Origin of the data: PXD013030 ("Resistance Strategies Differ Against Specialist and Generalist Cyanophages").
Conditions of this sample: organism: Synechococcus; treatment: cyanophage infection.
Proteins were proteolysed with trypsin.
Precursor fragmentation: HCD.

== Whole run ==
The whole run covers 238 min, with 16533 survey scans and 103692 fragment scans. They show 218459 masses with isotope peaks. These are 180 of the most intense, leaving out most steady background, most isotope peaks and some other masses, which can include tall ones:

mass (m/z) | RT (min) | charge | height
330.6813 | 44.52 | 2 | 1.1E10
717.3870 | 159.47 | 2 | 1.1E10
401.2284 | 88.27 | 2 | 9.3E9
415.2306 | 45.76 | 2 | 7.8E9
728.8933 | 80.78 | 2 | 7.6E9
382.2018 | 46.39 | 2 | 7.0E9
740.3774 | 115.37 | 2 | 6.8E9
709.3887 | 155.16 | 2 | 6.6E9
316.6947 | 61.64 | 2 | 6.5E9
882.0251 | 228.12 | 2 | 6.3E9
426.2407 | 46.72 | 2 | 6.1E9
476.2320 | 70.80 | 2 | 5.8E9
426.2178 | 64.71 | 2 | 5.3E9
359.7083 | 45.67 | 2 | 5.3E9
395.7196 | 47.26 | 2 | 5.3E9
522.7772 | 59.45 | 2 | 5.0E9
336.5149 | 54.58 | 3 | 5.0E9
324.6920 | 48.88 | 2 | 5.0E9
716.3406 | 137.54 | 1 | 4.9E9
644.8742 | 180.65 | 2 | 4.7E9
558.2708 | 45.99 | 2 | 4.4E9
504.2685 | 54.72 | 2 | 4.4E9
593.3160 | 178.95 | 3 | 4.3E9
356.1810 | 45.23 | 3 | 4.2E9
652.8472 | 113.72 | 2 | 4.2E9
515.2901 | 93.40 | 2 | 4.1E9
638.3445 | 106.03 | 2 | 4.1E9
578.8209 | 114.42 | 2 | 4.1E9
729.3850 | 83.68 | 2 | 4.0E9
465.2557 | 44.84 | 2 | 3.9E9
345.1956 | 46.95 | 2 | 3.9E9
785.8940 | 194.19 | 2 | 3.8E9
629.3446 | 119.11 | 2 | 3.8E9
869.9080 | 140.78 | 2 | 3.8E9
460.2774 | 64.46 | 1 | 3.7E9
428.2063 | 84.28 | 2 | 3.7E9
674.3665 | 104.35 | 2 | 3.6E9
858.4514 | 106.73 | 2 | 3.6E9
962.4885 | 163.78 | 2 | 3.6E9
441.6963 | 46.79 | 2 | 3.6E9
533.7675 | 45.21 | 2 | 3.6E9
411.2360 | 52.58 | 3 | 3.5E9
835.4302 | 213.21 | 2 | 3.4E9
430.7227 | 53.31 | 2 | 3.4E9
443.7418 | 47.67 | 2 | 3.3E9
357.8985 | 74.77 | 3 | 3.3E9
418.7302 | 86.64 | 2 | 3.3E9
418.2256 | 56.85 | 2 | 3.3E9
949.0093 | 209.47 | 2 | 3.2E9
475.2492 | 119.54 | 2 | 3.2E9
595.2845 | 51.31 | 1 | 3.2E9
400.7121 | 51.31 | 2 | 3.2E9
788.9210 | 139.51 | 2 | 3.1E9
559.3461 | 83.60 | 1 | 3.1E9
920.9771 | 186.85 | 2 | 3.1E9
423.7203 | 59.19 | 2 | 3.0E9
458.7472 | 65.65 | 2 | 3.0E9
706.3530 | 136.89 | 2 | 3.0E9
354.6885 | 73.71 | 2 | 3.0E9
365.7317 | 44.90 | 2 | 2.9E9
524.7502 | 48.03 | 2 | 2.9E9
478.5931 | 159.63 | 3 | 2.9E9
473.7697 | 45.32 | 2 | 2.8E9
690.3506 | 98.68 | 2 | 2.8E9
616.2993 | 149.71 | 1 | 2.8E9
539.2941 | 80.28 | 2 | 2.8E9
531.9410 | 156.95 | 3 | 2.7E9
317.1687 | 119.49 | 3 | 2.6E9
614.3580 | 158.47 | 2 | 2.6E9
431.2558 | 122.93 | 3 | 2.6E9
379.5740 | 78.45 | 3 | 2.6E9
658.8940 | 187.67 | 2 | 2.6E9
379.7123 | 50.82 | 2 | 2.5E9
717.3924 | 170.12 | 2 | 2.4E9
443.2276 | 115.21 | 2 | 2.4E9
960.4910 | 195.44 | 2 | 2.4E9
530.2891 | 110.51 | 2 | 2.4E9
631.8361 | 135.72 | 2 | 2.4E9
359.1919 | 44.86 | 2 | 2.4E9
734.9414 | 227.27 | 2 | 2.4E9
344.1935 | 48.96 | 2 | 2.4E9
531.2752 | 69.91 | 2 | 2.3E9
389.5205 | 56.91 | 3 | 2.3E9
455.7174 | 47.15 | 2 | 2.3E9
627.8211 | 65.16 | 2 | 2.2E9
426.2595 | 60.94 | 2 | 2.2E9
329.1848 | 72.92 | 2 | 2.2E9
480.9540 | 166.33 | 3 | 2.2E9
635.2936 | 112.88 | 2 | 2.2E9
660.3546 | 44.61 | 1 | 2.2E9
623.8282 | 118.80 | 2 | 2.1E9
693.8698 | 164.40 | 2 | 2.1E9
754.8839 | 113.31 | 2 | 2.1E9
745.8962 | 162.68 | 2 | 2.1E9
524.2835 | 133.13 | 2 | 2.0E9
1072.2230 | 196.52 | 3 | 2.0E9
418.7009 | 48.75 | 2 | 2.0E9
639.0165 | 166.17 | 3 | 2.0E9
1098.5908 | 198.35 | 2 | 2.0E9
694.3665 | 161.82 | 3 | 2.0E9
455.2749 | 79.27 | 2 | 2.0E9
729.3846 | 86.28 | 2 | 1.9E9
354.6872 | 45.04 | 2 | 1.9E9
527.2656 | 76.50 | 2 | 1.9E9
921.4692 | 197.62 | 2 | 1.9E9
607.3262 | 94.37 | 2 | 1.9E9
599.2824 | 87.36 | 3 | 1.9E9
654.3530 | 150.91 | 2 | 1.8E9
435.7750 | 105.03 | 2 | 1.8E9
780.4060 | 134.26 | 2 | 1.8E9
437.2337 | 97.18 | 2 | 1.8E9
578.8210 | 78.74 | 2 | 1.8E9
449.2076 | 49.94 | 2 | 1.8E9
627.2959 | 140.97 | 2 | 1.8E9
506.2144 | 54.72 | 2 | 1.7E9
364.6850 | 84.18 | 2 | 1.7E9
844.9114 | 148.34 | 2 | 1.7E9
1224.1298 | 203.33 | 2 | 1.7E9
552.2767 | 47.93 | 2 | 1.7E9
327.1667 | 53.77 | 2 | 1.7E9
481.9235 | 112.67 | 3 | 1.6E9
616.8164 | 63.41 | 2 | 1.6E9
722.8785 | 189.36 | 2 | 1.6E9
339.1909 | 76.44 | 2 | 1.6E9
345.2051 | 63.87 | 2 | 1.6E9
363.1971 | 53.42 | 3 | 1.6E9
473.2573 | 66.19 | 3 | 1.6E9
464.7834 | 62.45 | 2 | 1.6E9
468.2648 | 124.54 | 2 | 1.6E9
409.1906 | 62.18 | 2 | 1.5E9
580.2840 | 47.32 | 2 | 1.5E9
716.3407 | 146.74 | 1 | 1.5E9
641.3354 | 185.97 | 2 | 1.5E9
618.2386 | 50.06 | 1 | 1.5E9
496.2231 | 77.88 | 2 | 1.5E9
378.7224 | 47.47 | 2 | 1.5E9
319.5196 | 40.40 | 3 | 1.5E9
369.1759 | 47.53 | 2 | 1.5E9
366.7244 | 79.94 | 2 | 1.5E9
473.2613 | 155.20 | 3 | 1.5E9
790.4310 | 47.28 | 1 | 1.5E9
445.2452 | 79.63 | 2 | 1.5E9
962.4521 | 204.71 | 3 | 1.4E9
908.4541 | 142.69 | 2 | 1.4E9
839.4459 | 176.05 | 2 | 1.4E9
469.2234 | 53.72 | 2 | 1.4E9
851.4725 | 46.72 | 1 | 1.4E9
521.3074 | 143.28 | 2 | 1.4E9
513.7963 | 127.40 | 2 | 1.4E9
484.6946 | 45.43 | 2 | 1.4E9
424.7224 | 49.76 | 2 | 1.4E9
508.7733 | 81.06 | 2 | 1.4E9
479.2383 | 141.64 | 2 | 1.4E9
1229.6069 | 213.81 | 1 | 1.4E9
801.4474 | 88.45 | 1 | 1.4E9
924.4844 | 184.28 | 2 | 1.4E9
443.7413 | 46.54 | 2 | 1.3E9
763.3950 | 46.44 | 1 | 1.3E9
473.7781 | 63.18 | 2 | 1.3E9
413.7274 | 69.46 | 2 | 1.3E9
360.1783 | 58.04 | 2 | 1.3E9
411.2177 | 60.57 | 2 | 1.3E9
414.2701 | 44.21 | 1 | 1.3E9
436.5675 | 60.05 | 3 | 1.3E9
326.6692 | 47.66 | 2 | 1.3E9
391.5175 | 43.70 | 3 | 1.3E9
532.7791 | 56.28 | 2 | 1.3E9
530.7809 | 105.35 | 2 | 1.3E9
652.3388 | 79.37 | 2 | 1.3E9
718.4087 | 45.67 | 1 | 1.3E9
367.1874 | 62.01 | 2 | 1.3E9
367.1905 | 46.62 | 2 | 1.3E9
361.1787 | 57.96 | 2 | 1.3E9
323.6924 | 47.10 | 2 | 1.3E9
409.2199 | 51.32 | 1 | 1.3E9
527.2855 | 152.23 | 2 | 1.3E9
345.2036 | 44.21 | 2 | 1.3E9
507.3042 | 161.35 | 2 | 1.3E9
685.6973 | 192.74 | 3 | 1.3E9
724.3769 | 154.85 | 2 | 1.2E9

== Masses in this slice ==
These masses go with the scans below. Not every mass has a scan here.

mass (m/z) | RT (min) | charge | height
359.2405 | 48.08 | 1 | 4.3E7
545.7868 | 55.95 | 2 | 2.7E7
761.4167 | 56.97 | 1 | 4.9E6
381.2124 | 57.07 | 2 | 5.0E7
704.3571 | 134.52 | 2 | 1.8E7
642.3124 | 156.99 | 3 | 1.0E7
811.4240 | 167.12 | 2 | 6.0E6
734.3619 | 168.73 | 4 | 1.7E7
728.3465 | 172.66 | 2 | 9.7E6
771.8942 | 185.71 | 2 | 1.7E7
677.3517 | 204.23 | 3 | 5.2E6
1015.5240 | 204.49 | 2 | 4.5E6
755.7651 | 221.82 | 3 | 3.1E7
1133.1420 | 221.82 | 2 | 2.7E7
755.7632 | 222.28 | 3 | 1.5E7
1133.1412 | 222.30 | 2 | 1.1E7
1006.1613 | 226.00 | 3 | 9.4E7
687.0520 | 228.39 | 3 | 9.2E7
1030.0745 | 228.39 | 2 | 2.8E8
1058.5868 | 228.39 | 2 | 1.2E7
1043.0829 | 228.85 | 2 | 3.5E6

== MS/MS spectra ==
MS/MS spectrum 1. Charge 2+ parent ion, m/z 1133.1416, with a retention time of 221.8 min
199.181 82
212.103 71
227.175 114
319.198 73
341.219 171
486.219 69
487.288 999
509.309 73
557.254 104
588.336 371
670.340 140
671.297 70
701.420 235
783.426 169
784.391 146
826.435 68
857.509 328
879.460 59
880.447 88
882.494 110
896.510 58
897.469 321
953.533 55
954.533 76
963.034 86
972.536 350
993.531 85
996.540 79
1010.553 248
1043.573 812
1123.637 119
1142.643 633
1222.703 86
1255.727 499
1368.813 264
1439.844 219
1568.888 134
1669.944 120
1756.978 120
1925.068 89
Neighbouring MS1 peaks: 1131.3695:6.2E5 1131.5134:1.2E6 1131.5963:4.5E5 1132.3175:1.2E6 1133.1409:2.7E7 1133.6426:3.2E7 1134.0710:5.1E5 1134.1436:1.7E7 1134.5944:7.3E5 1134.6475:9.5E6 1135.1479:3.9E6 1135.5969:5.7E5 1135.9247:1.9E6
Top hit: LLNPASTEALLVADGVLTPATAK
Confidence: near certain
Labelled peaks: [(199.18, "a(2)"), (212.10, "internal NP"), (227.18, "b(2)"), (319.20, "y(3)"), (341.22, "b(3)"), (486.22, "internal PASTE"), (487.29, "y(5)"), (509.31, "b(5)"), (557.25, "internal PASTEA"), (588.34, "y(6)"), (701.42, "y(7)"), (826.44, "b(8)"), (857.51, "y(9)"), (879.46, "b(9)-H2O"), (880.45, "b(9)-NH3"), (897.47, "b(9)"), (954.53, "y(10)-H2O"), (963.03, "y(20)^2"), (972.54, "y(10)"), (993.53, "b(10)-NH3"), (1010.55, "b(10)"), (1043.57, "y(11)"), (1123.64, "b(11)"), (1142.64, "y(12)"), (1222.70, "b(12)"), (1255.73, "y(13)"), (1368.81, "y(14)"), (1439.84, "y(15)"), (1568.89, "y(16)"), (1669.94, "y(17)"), (1756.98, "y(18)"), (1925.07, "y(20)")]

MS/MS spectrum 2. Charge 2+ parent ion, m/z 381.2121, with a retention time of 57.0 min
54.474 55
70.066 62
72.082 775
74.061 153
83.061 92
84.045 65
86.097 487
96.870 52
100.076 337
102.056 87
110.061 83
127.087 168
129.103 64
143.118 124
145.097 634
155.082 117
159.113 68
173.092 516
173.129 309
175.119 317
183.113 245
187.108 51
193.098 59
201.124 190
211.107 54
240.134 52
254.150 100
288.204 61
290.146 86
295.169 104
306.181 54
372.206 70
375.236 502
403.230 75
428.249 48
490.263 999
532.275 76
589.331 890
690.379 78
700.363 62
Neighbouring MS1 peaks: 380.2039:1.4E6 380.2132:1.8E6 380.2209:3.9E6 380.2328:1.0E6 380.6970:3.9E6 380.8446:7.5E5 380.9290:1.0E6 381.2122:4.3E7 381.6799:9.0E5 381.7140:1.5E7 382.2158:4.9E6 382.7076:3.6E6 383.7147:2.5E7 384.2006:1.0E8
Top hit: ATVDSIR
Confidence: near certain
Labelled peaks: [(72.08, "Imm-V"), (74.06, "Imm-T"), (86.10, "Imm-L/I"), (145.10, "a(2)"), (155.08, "b(2)-H2O"), (173.09, "b(2)"), (173.13, "internal TV-CO"), (175.12, "y(1)"), (183.11, "internal TV-H2O"), (201.12, "internal TV"), (254.15, "b(3)-H2O"), (288.20, "y(2)"), (295.17, "y(5)^2"), (372.21, "parent-H2O^2"), (375.24, "y(3)"), (490.26, "y(4)"), (589.33, "y(5)"), (690.38, "y(6)")]

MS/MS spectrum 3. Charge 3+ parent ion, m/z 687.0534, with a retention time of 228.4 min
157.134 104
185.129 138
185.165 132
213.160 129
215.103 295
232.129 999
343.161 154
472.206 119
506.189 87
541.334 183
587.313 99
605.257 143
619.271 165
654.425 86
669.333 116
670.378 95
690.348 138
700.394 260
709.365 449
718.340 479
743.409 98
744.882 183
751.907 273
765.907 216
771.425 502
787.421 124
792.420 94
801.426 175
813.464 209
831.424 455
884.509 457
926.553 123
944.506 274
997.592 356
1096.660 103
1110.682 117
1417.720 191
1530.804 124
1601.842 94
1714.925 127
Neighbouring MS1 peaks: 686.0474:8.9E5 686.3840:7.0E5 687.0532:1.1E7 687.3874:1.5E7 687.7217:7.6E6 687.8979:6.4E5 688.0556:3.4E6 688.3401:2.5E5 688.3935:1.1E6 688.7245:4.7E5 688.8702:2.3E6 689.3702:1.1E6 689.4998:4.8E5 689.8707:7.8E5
Top hit: LGGDEFVLLTEKDILAIVN
Confidence: near certain
Labelled peaks: [(157.13, "internal LA-CO"), (185.13, "internal LA"), (185.17, "internal VL-CO"), (213.16, "internal VL"), (215.10, "y(2)-NH3"), (232.13, "y(2)"), (343.16, "b(4)"), (472.21, "b(5)"), (619.27, "b(6)"), (690.35, "a(7)"), (709.37, "b(13)^2"), (718.34, "b(7)"), (765.91, "b(14)^2"), (831.42, "b(8)"), (944.51, "b(9)"), (1417.72, "b(13)"), (1530.80, "b(14)"), (1714.93, "b(16)")]

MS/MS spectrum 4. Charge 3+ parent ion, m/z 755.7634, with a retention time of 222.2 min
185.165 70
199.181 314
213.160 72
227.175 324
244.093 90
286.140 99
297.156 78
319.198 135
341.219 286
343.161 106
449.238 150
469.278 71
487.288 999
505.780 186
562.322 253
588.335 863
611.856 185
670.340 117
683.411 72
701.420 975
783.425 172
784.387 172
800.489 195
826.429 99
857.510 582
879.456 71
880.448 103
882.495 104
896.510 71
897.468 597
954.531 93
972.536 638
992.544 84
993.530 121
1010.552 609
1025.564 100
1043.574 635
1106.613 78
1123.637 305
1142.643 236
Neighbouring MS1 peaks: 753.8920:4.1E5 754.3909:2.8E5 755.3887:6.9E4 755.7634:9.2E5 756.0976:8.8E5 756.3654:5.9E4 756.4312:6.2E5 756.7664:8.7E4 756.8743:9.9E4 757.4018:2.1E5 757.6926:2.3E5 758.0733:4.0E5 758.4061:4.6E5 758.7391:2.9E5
The same neutral mass as scan 1, in a different charge state and at about the same time. Shared peaks include scan 1's y(3), y(5), y(6), y(7), y(9), y(10), y(11) and y(12).
Top hit: LLNPASTEALLVADGVLTPATAK
Confidence: near certain
Labelled peaks: [(185.17, "internal LV-CO"), (199.18, "a(2)"), (213.16, "internal LV"), (227.18, "b(2)"), (244.09, "internal ADG"), (286.14, "internal VAD"), (319.20, "y(3)"), (341.22, "b(3)"), (343.16, "internal VADG"), (469.28, "y(5)-H2O"), (487.29, "y(5)"), (588.34, "y(6)"), (683.41, "y(7)-H2O"), (701.42, "y(7)"), (800.49, "y(8)"), (826.43, "b(8)"), (857.51, "y(9)"), (879.46, "b(9)-H2O"), (880.45, "b(9)-NH3"), (897.47, "b(9)"), (954.53, "y(10)-H2O"), (972.54, "y(10)"), (992.54, "b(10)-H2O"), (993.53, "b(10)-NH3"), (1010.55, "b(10)"), (1025.56, "y(11)-H2O"), (1043.57, "y(11)"), (1106.61, "b(11)-NH3"), (1123.64, "b(11)"), (1142.64, "y(12)")]

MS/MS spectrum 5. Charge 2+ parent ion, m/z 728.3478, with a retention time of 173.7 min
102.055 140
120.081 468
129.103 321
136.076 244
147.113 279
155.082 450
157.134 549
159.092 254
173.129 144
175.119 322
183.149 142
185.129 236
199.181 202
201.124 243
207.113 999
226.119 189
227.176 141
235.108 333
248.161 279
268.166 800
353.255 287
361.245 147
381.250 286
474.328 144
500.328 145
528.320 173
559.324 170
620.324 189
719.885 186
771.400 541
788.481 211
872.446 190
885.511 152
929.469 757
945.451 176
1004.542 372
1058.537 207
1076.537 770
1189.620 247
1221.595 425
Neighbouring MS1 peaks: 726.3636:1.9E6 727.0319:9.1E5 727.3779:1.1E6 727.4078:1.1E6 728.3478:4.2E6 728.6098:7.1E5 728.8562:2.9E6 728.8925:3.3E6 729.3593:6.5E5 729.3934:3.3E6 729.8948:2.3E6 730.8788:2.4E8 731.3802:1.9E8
Top hit: SFGC[+57.0215]SEWQLLTK
Confidence: very likely
Labelled peaks: [(102.06, "Imm-E"), (120.08, "Imm-F"), (129.10, "y(1)-H2O"), (147.11, "y(1)"), (159.09, "Imm-W"), (207.11, "a(2)"), (235.11, "b(2)"), (248.16, "y(2)"), (361.25, "y(3)"), (474.33, "y(4)"), (1004.54, "y(8)"), (1221.60, "y(10)")]

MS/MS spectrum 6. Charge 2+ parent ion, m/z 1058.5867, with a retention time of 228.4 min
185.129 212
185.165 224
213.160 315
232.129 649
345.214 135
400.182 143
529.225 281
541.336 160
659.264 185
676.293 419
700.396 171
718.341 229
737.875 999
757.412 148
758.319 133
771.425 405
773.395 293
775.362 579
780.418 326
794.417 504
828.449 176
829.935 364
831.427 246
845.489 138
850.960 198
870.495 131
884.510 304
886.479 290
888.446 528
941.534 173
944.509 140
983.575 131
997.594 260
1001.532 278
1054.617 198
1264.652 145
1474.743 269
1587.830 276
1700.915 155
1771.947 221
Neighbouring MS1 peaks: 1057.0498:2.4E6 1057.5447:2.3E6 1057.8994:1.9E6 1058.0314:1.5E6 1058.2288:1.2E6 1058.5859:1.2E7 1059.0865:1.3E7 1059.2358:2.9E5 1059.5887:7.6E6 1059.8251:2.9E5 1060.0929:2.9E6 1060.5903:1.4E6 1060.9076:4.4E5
Top hit: [+57.0215]-LGGDEFVLLTEKDILAIVN
Confidence: long shot
Runners-up: LGGD[+57.0215]EFVLLTEKDILAIVN - long shot
Localization is not certain.
Labelled peaks under the best match: [(185.13, "internal LA"), (185.17, "internal VL-CO"), (213.16, "internal VL"), (232.13, "y(2)"), (345.21, "y(3)"), (400.18, "b(4)"), (529.23, "b(5)"), (676.29, "b(6)"), (737.88, "b(13)^2"), (775.36, "b(7)"), (794.42, "b(14)^2"), (850.96, "b(15)^2"), (886.48, "b(16)^2"), (888.45, "b(8)"), (1001.53, "b(9)"), (1474.74, "b(13)"), (1587.83, "b(14)"), (1700.92, "b(15)"), (1771.95, "b(16)")]

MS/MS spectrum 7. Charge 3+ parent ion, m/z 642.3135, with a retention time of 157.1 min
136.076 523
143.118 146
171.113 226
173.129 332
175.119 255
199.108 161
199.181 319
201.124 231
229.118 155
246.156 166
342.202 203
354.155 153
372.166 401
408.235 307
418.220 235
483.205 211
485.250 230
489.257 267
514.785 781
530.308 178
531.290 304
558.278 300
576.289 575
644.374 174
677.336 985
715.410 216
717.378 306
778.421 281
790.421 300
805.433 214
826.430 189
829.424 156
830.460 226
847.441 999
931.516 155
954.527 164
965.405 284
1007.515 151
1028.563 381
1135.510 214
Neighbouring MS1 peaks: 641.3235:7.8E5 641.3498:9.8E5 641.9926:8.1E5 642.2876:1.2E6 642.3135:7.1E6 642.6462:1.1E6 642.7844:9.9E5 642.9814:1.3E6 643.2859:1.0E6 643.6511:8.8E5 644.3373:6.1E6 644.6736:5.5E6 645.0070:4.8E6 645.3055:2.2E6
Top hit: FC[+57.0215]KEEAEALGLTSAGWR
Confidence: near certain
Labelled peaks: [(175.12, "y(1)"), (418.22, "y(3)"), (483.21, "b(8)^2"), (489.26, "y(4)"), (558.28, "y(5)-H2O"), (576.29, "y(5)"), (677.34, "y(6)"), (790.42, "y(7)"), (829.42, "y(8)-H2O"), (847.44, "y(8)"), (965.41, "b(8)"), (1135.51, "b(10)")]

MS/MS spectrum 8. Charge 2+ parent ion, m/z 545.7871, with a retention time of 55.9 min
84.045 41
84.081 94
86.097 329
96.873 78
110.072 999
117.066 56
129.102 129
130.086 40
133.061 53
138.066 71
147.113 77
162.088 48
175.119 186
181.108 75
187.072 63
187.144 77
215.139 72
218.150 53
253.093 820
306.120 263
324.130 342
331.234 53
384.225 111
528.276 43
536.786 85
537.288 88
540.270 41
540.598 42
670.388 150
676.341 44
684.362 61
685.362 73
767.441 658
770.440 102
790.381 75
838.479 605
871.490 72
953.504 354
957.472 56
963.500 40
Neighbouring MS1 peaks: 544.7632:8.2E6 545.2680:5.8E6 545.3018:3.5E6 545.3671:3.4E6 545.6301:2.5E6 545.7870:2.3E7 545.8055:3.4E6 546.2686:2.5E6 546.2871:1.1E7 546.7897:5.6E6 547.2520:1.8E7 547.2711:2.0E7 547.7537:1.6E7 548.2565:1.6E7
Top hit: HDAPPAEVVR
Confidence: near certain
Labelled peaks: [(84.05, "Imm-E-H2O"), (110.07, "Imm-H"), (175.12, "y(1)"), (187.07, "internal DA"), (253.09, "b(2)"), (306.12, "b(3)-H2O"), (324.13, "b(3)"), (384.23, "y(7)^2"), (536.79, "parent-H2O^2"), (537.29, "parent-H2O^2 isotope"), (670.39, "y(6)"), (767.44, "y(7)"), (838.48, "y(8)"), (953.50, "y(9)")]

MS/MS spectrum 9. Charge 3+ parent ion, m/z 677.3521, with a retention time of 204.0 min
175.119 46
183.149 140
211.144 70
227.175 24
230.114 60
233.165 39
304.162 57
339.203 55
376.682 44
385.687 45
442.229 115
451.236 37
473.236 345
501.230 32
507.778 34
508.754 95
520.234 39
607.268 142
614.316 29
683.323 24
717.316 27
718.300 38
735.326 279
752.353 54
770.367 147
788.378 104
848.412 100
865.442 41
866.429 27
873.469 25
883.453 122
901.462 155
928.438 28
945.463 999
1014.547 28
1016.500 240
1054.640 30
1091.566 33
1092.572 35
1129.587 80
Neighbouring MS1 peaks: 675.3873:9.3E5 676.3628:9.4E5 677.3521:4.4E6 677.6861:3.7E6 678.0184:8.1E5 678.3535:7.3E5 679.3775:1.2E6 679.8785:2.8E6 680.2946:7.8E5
Top hit: TQGVDLSSLLAPIQSSEER
Confidence: near certain
Labelled peaks: [(175.12, "y(1)"), (183.15, "internal PI-CO"), (211.14, "internal PI"), (227.18, "internal LL"), (230.11, "b(2)"), (304.16, "y(2)"), (339.20, "internal PIQ"), (473.24, "y(8)^2"), (501.23, "b(5)"), (508.75, "y(9)^2"), (520.23, "y(4)"), (607.27, "y(5)"), (614.32, "b(6)"), (717.32, "y(6)-H2O"), (718.30, "y(6)-NH3"), (735.33, "y(6)"), (770.37, "b(8)-H2O"), (788.38, "b(8)"), (848.41, "y(7)"), (873.47, "a(9)"), (883.45, "b(9)-H2O"), (901.46, "b(9)"), (928.44, "y(8)-NH3"), (945.46, "y(8)"), (1014.55, "b(10)"), (1016.50, "y(9)"), (1129.59, "y(10)")]

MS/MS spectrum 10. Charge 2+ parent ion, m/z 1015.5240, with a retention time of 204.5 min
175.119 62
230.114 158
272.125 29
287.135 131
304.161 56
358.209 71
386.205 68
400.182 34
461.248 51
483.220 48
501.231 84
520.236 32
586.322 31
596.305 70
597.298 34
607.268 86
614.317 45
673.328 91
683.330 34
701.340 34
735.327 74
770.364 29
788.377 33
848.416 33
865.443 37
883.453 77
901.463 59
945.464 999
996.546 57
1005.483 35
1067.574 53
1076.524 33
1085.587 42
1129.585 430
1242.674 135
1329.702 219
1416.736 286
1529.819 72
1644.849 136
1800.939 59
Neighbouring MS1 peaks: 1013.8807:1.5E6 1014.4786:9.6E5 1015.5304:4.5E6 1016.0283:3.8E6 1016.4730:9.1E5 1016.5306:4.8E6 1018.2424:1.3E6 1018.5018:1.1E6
Same neutral mass as scan 9, in a different charge state and at about the same time. The peaks in common include scan 9's y(1), y(2), y(4), y(5), y(6), y(7), y(8) and y(10).
Top hit: TQGVDLSSLLAPIQSSEER
Confidence: near certain
Labelled peaks: [(175.12, "y(1)"), (230.11, "b(2)"), (272.13, "internal GVD"), (287.14, "b(3)"), (304.16, "y(2)"), (358.21, "a(4)"), (386.21, "b(4)"), (400.18, "internal QGVD"), (483.22, "b(5)-H2O"), (501.23, "b(5)"), (520.24, "y(4)"), (586.32, "a(6)"), (596.31, "b(6)-H2O"), (607.27, "y(5)"), (614.32, "b(6)"), (683.33, "b(7)-H2O"), (735.33, "y(6)"), (770.36, "b(8)-H2O"), (788.38, "b(8)"), (848.42, "y(7)"), (883.45, "b(9)-H2O"), (901.46, "b(9)"), (945.46, "y(8)"), (996.55, "b(10)-H2O"), (1067.57, "b(11)-H2O"), (1085.59, "b(11)"), (1129.59, "y(10)"), (1242.67, "y(11)"), (1329.70, "y(12)"), (1416.74, "y(13)"), (1529.82, "y(14)"), (1644.85, "y(15)"), (1800.94, "y(17)")]

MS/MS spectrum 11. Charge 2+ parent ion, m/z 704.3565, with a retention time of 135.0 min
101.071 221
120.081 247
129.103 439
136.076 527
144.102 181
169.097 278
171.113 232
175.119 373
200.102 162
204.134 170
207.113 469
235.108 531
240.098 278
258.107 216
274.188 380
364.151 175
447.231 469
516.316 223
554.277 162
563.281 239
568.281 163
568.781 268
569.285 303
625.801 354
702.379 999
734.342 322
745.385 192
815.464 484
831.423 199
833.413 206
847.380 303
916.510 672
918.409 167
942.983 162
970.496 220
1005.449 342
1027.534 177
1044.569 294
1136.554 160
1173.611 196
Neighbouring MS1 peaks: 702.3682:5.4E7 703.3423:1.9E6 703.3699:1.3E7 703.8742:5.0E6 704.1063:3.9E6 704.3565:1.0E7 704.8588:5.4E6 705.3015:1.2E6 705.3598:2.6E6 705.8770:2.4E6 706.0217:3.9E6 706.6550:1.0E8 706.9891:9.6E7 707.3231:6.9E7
Top hit: YAEQTLGELEVR
Confidence: very likely
Labelled peaks: [(101.07, "Imm-Q"), (136.08, "Imm-Y"), (171.11, "internal LG"), (175.12, "y(1)"), (207.11, "a(2)"), (235.11, "b(2)"), (240.10, "internal EQ-H2O"), (258.11, "internal EQ"), (274.19, "y(2)"), (364.15, "b(3)"), (516.32, "y(4)"), (702.38, "y(6)"), (815.46, "y(7)"), (916.51, "y(8)"), (1027.53, "y(9)-NH3"), (1044.57, "y(9)"), (1173.61, "y(10)")]

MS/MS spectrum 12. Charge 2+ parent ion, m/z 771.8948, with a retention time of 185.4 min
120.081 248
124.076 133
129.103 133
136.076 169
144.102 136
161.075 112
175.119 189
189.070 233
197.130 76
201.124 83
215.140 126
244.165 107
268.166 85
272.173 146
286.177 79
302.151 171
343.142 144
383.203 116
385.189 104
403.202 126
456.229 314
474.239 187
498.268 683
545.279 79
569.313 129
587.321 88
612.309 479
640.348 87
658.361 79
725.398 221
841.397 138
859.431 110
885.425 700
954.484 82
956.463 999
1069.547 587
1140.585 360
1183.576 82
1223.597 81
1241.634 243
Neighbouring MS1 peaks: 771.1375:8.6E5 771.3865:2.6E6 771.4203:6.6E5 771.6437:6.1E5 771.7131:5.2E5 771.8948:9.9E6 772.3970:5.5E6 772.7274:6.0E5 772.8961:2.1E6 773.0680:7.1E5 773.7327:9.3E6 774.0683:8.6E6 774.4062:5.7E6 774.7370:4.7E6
Top hit: GMLTALAC[+57.0215]LNPERP
Confidence: near certain
Labelled peaks: [(161.08, "a(2)"), (189.07, "b(2)"), (197.13, "internal LT-H2O"), (215.14, "internal LT"), (268.17, "internal LTA-H2O"), (272.17, "y(2)"), (286.18, "internal LTA"), (302.15, "b(3)"), (383.20, "y(3)-H2O"), (385.19, "b(4)-H2O"), (403.20, "b(4)"), (456.23, "b(5)-H2O"), (474.24, "b(5)"), (498.27, "y(4)"), (569.31, "b(6)-H2O"), (587.32, "b(6)"), (612.31, "y(5)"), (640.35, "b(7)-H2O"), (658.36, "b(7)"), (725.40, "y(6)"), (885.43, "y(7)"), (956.46, "y(8)"), (1069.55, "y(9)"), (1140.59, "y(10)"), (1241.63, "y(11)")]

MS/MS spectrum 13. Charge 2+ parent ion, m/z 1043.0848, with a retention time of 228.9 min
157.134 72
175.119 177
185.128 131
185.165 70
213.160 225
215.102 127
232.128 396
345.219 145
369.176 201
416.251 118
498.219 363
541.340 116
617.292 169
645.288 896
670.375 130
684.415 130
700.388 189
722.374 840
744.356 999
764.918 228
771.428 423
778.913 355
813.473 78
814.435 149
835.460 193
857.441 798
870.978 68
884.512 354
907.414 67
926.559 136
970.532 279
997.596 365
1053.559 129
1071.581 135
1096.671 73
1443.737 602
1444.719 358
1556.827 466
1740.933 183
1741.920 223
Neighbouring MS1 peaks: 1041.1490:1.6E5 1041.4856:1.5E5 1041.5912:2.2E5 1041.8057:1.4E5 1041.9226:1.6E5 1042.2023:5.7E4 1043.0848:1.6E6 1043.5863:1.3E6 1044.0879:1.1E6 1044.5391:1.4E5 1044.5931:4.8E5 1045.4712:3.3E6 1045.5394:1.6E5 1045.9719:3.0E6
Relative to scan 3, this peptide measures about 26.02 Da heavier. The peaks in common include that scan's y(2). Shifted by that mass: that scan's b(4) to 369.18, b(5) to 498.22, b(6) to 645.29, b(7) to 744.36, b(8) to 857.44.
Top hit: [+26.0157]-LGGDEFVLLTEKDILAIVN
Confidence: likely
Labelled peaks: [(157.13, "internal LA-CO"), (185.13, "internal LA"), (185.17, "internal VL-CO"), (213.16, "internal VL"), (215.10, "y(2)-NH3"), (232.13, "y(2)"), (345.22, "y(3)"), (369.18, "b(4)"), (416.25, "y(4)"), (498.22, "b(5)"), (617.29, "a(6)"), (645.29, "b(6)"), (722.37, "b(13)^2"), (744.36, "b(7)"), (778.91, "b(14)^2"), (835.46, "b(15)^2"), (857.44, "b(8)"), (870.98, "b(16)^2"), (970.53, "b(9)"), (1053.56, "b(10)-H2O"), (1071.58, "b(10)"), (1443.74, "b(13)"), (1556.83, "b(14)"), (1740.93, "b(16)")]

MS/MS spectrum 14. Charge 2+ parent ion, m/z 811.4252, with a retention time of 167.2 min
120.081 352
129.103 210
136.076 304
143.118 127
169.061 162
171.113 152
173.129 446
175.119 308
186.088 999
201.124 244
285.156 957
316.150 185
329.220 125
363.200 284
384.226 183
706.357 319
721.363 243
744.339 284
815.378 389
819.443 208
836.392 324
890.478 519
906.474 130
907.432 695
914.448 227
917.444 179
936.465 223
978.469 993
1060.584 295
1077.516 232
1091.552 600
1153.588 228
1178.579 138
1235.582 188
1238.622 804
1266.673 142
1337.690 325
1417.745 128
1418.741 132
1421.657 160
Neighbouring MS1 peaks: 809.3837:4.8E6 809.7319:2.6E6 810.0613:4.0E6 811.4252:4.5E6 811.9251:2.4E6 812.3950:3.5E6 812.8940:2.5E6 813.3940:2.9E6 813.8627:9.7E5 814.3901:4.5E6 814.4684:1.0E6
Top hit: GQVVFLAADQMVTSR
Confidence: near certain
Labelled peaks: [(120.08, "Imm-F"), (169.06, "b(2)-NH3"), (173.13, "internal VT-CO"), (175.12, "y(1)"), (186.09, "b(2)"), (201.12, "internal VT"), (285.16, "b(3)"), (363.20, "y(3)"), (384.23, "b(4)"), (721.36, "y(6)"), (836.39, "y(7)"), (907.43, "y(8)"), (978.47, "y(9)"), (1091.55, "y(10)"), (1238.62, "y(11)"), (1337.69, "y(12)"), (1418.74, "y(13)-H2O")]

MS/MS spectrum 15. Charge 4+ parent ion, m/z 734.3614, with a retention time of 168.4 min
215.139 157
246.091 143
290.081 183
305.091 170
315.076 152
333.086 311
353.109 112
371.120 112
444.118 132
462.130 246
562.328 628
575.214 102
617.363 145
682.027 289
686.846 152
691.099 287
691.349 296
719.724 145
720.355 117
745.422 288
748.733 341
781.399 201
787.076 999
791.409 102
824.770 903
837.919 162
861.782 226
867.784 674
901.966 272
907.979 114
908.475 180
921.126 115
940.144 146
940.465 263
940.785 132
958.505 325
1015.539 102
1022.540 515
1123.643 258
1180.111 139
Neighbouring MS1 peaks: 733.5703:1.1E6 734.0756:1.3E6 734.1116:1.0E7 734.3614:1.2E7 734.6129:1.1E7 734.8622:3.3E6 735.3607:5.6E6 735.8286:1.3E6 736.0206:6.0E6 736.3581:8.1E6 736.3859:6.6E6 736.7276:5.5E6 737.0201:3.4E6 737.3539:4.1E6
Top hit: N[+0.9840]GC[+57.0215]EIDSIGAIKDNLSDEQKQELLSR selected as M+1
Confidence: very likely
Labelled peaks: [(290.08, "internal C[+57.0215]E"), (305.09, "a(3)"), (315.08, "b(3)-H2O"), (333.09, "b(3)"), (444.12, "b(4)-H2O"), (462.13, "b(4)"), (575.21, "b(5)"), (617.36, "y(5)"), (682.03, "y(18)^3"), (691.10, "y(24)^4"), (691.35, "y(24)^4 isotope"), (719.72, "y(19)^3"), (745.42, "y(6)"), (748.73, "y(20)^3"), (787.08, "y(21)^3"), (824.77, "y(22)^3"), (837.92, "y(14)^2"), (867.78, "y(23)^3"), (901.97, "y(15)^2"), (921.13, "y(24)^3"), (940.14, "y(25)^3"), (958.51, "y(16)^2"), (1022.54, "y(18)^2"), (1180.11, "y(21)^2")]

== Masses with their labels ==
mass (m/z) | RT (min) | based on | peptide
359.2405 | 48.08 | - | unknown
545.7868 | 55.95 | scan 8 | HDAPPAEVVR
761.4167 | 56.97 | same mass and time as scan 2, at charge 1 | ATVDSIR
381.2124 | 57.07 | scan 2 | ATVDSIR
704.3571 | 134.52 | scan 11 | YAEQTLGELEVR
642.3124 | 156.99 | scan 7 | FC[+57.0215]KEEAEALGLTSAGWR
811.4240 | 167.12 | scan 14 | GQVVFLAADQMVTSR
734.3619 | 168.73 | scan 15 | N[+0.9840]GC[+57.0215]EIDSIGAIKDNLSDEQKQELLSR selected as M+1
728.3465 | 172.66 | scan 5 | SFGC[+57.0215]SEWQLLTK
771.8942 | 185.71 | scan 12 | GMLTALAC[+57.0215]LNPERP
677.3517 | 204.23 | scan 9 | TQGVDLSSLLAPIQSSEER
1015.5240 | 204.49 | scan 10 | TQGVDLSSLLAPIQSSEER
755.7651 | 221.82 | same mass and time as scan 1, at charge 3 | LLNPASTEALLVADGVLTPATAK
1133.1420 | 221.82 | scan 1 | LLNPASTEALLVADGVLTPATAK
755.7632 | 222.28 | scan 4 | LLNPASTEALLVADGVLTPATAK
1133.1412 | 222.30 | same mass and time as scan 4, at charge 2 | LLNPASTEALLVADGVLTPATAK
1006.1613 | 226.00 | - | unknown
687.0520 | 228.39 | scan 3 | LGGDEFVLLTEKDILAIVN
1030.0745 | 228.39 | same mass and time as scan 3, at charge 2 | LGGDEFVLLTEKDILAIVN
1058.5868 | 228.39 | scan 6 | [+57.0215]-LGGDEFVLLTEKDILAIVN (only a guess)
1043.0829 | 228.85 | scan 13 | [+26.0157]-LGGDEFVLLTEKDILAIVN (uncertain)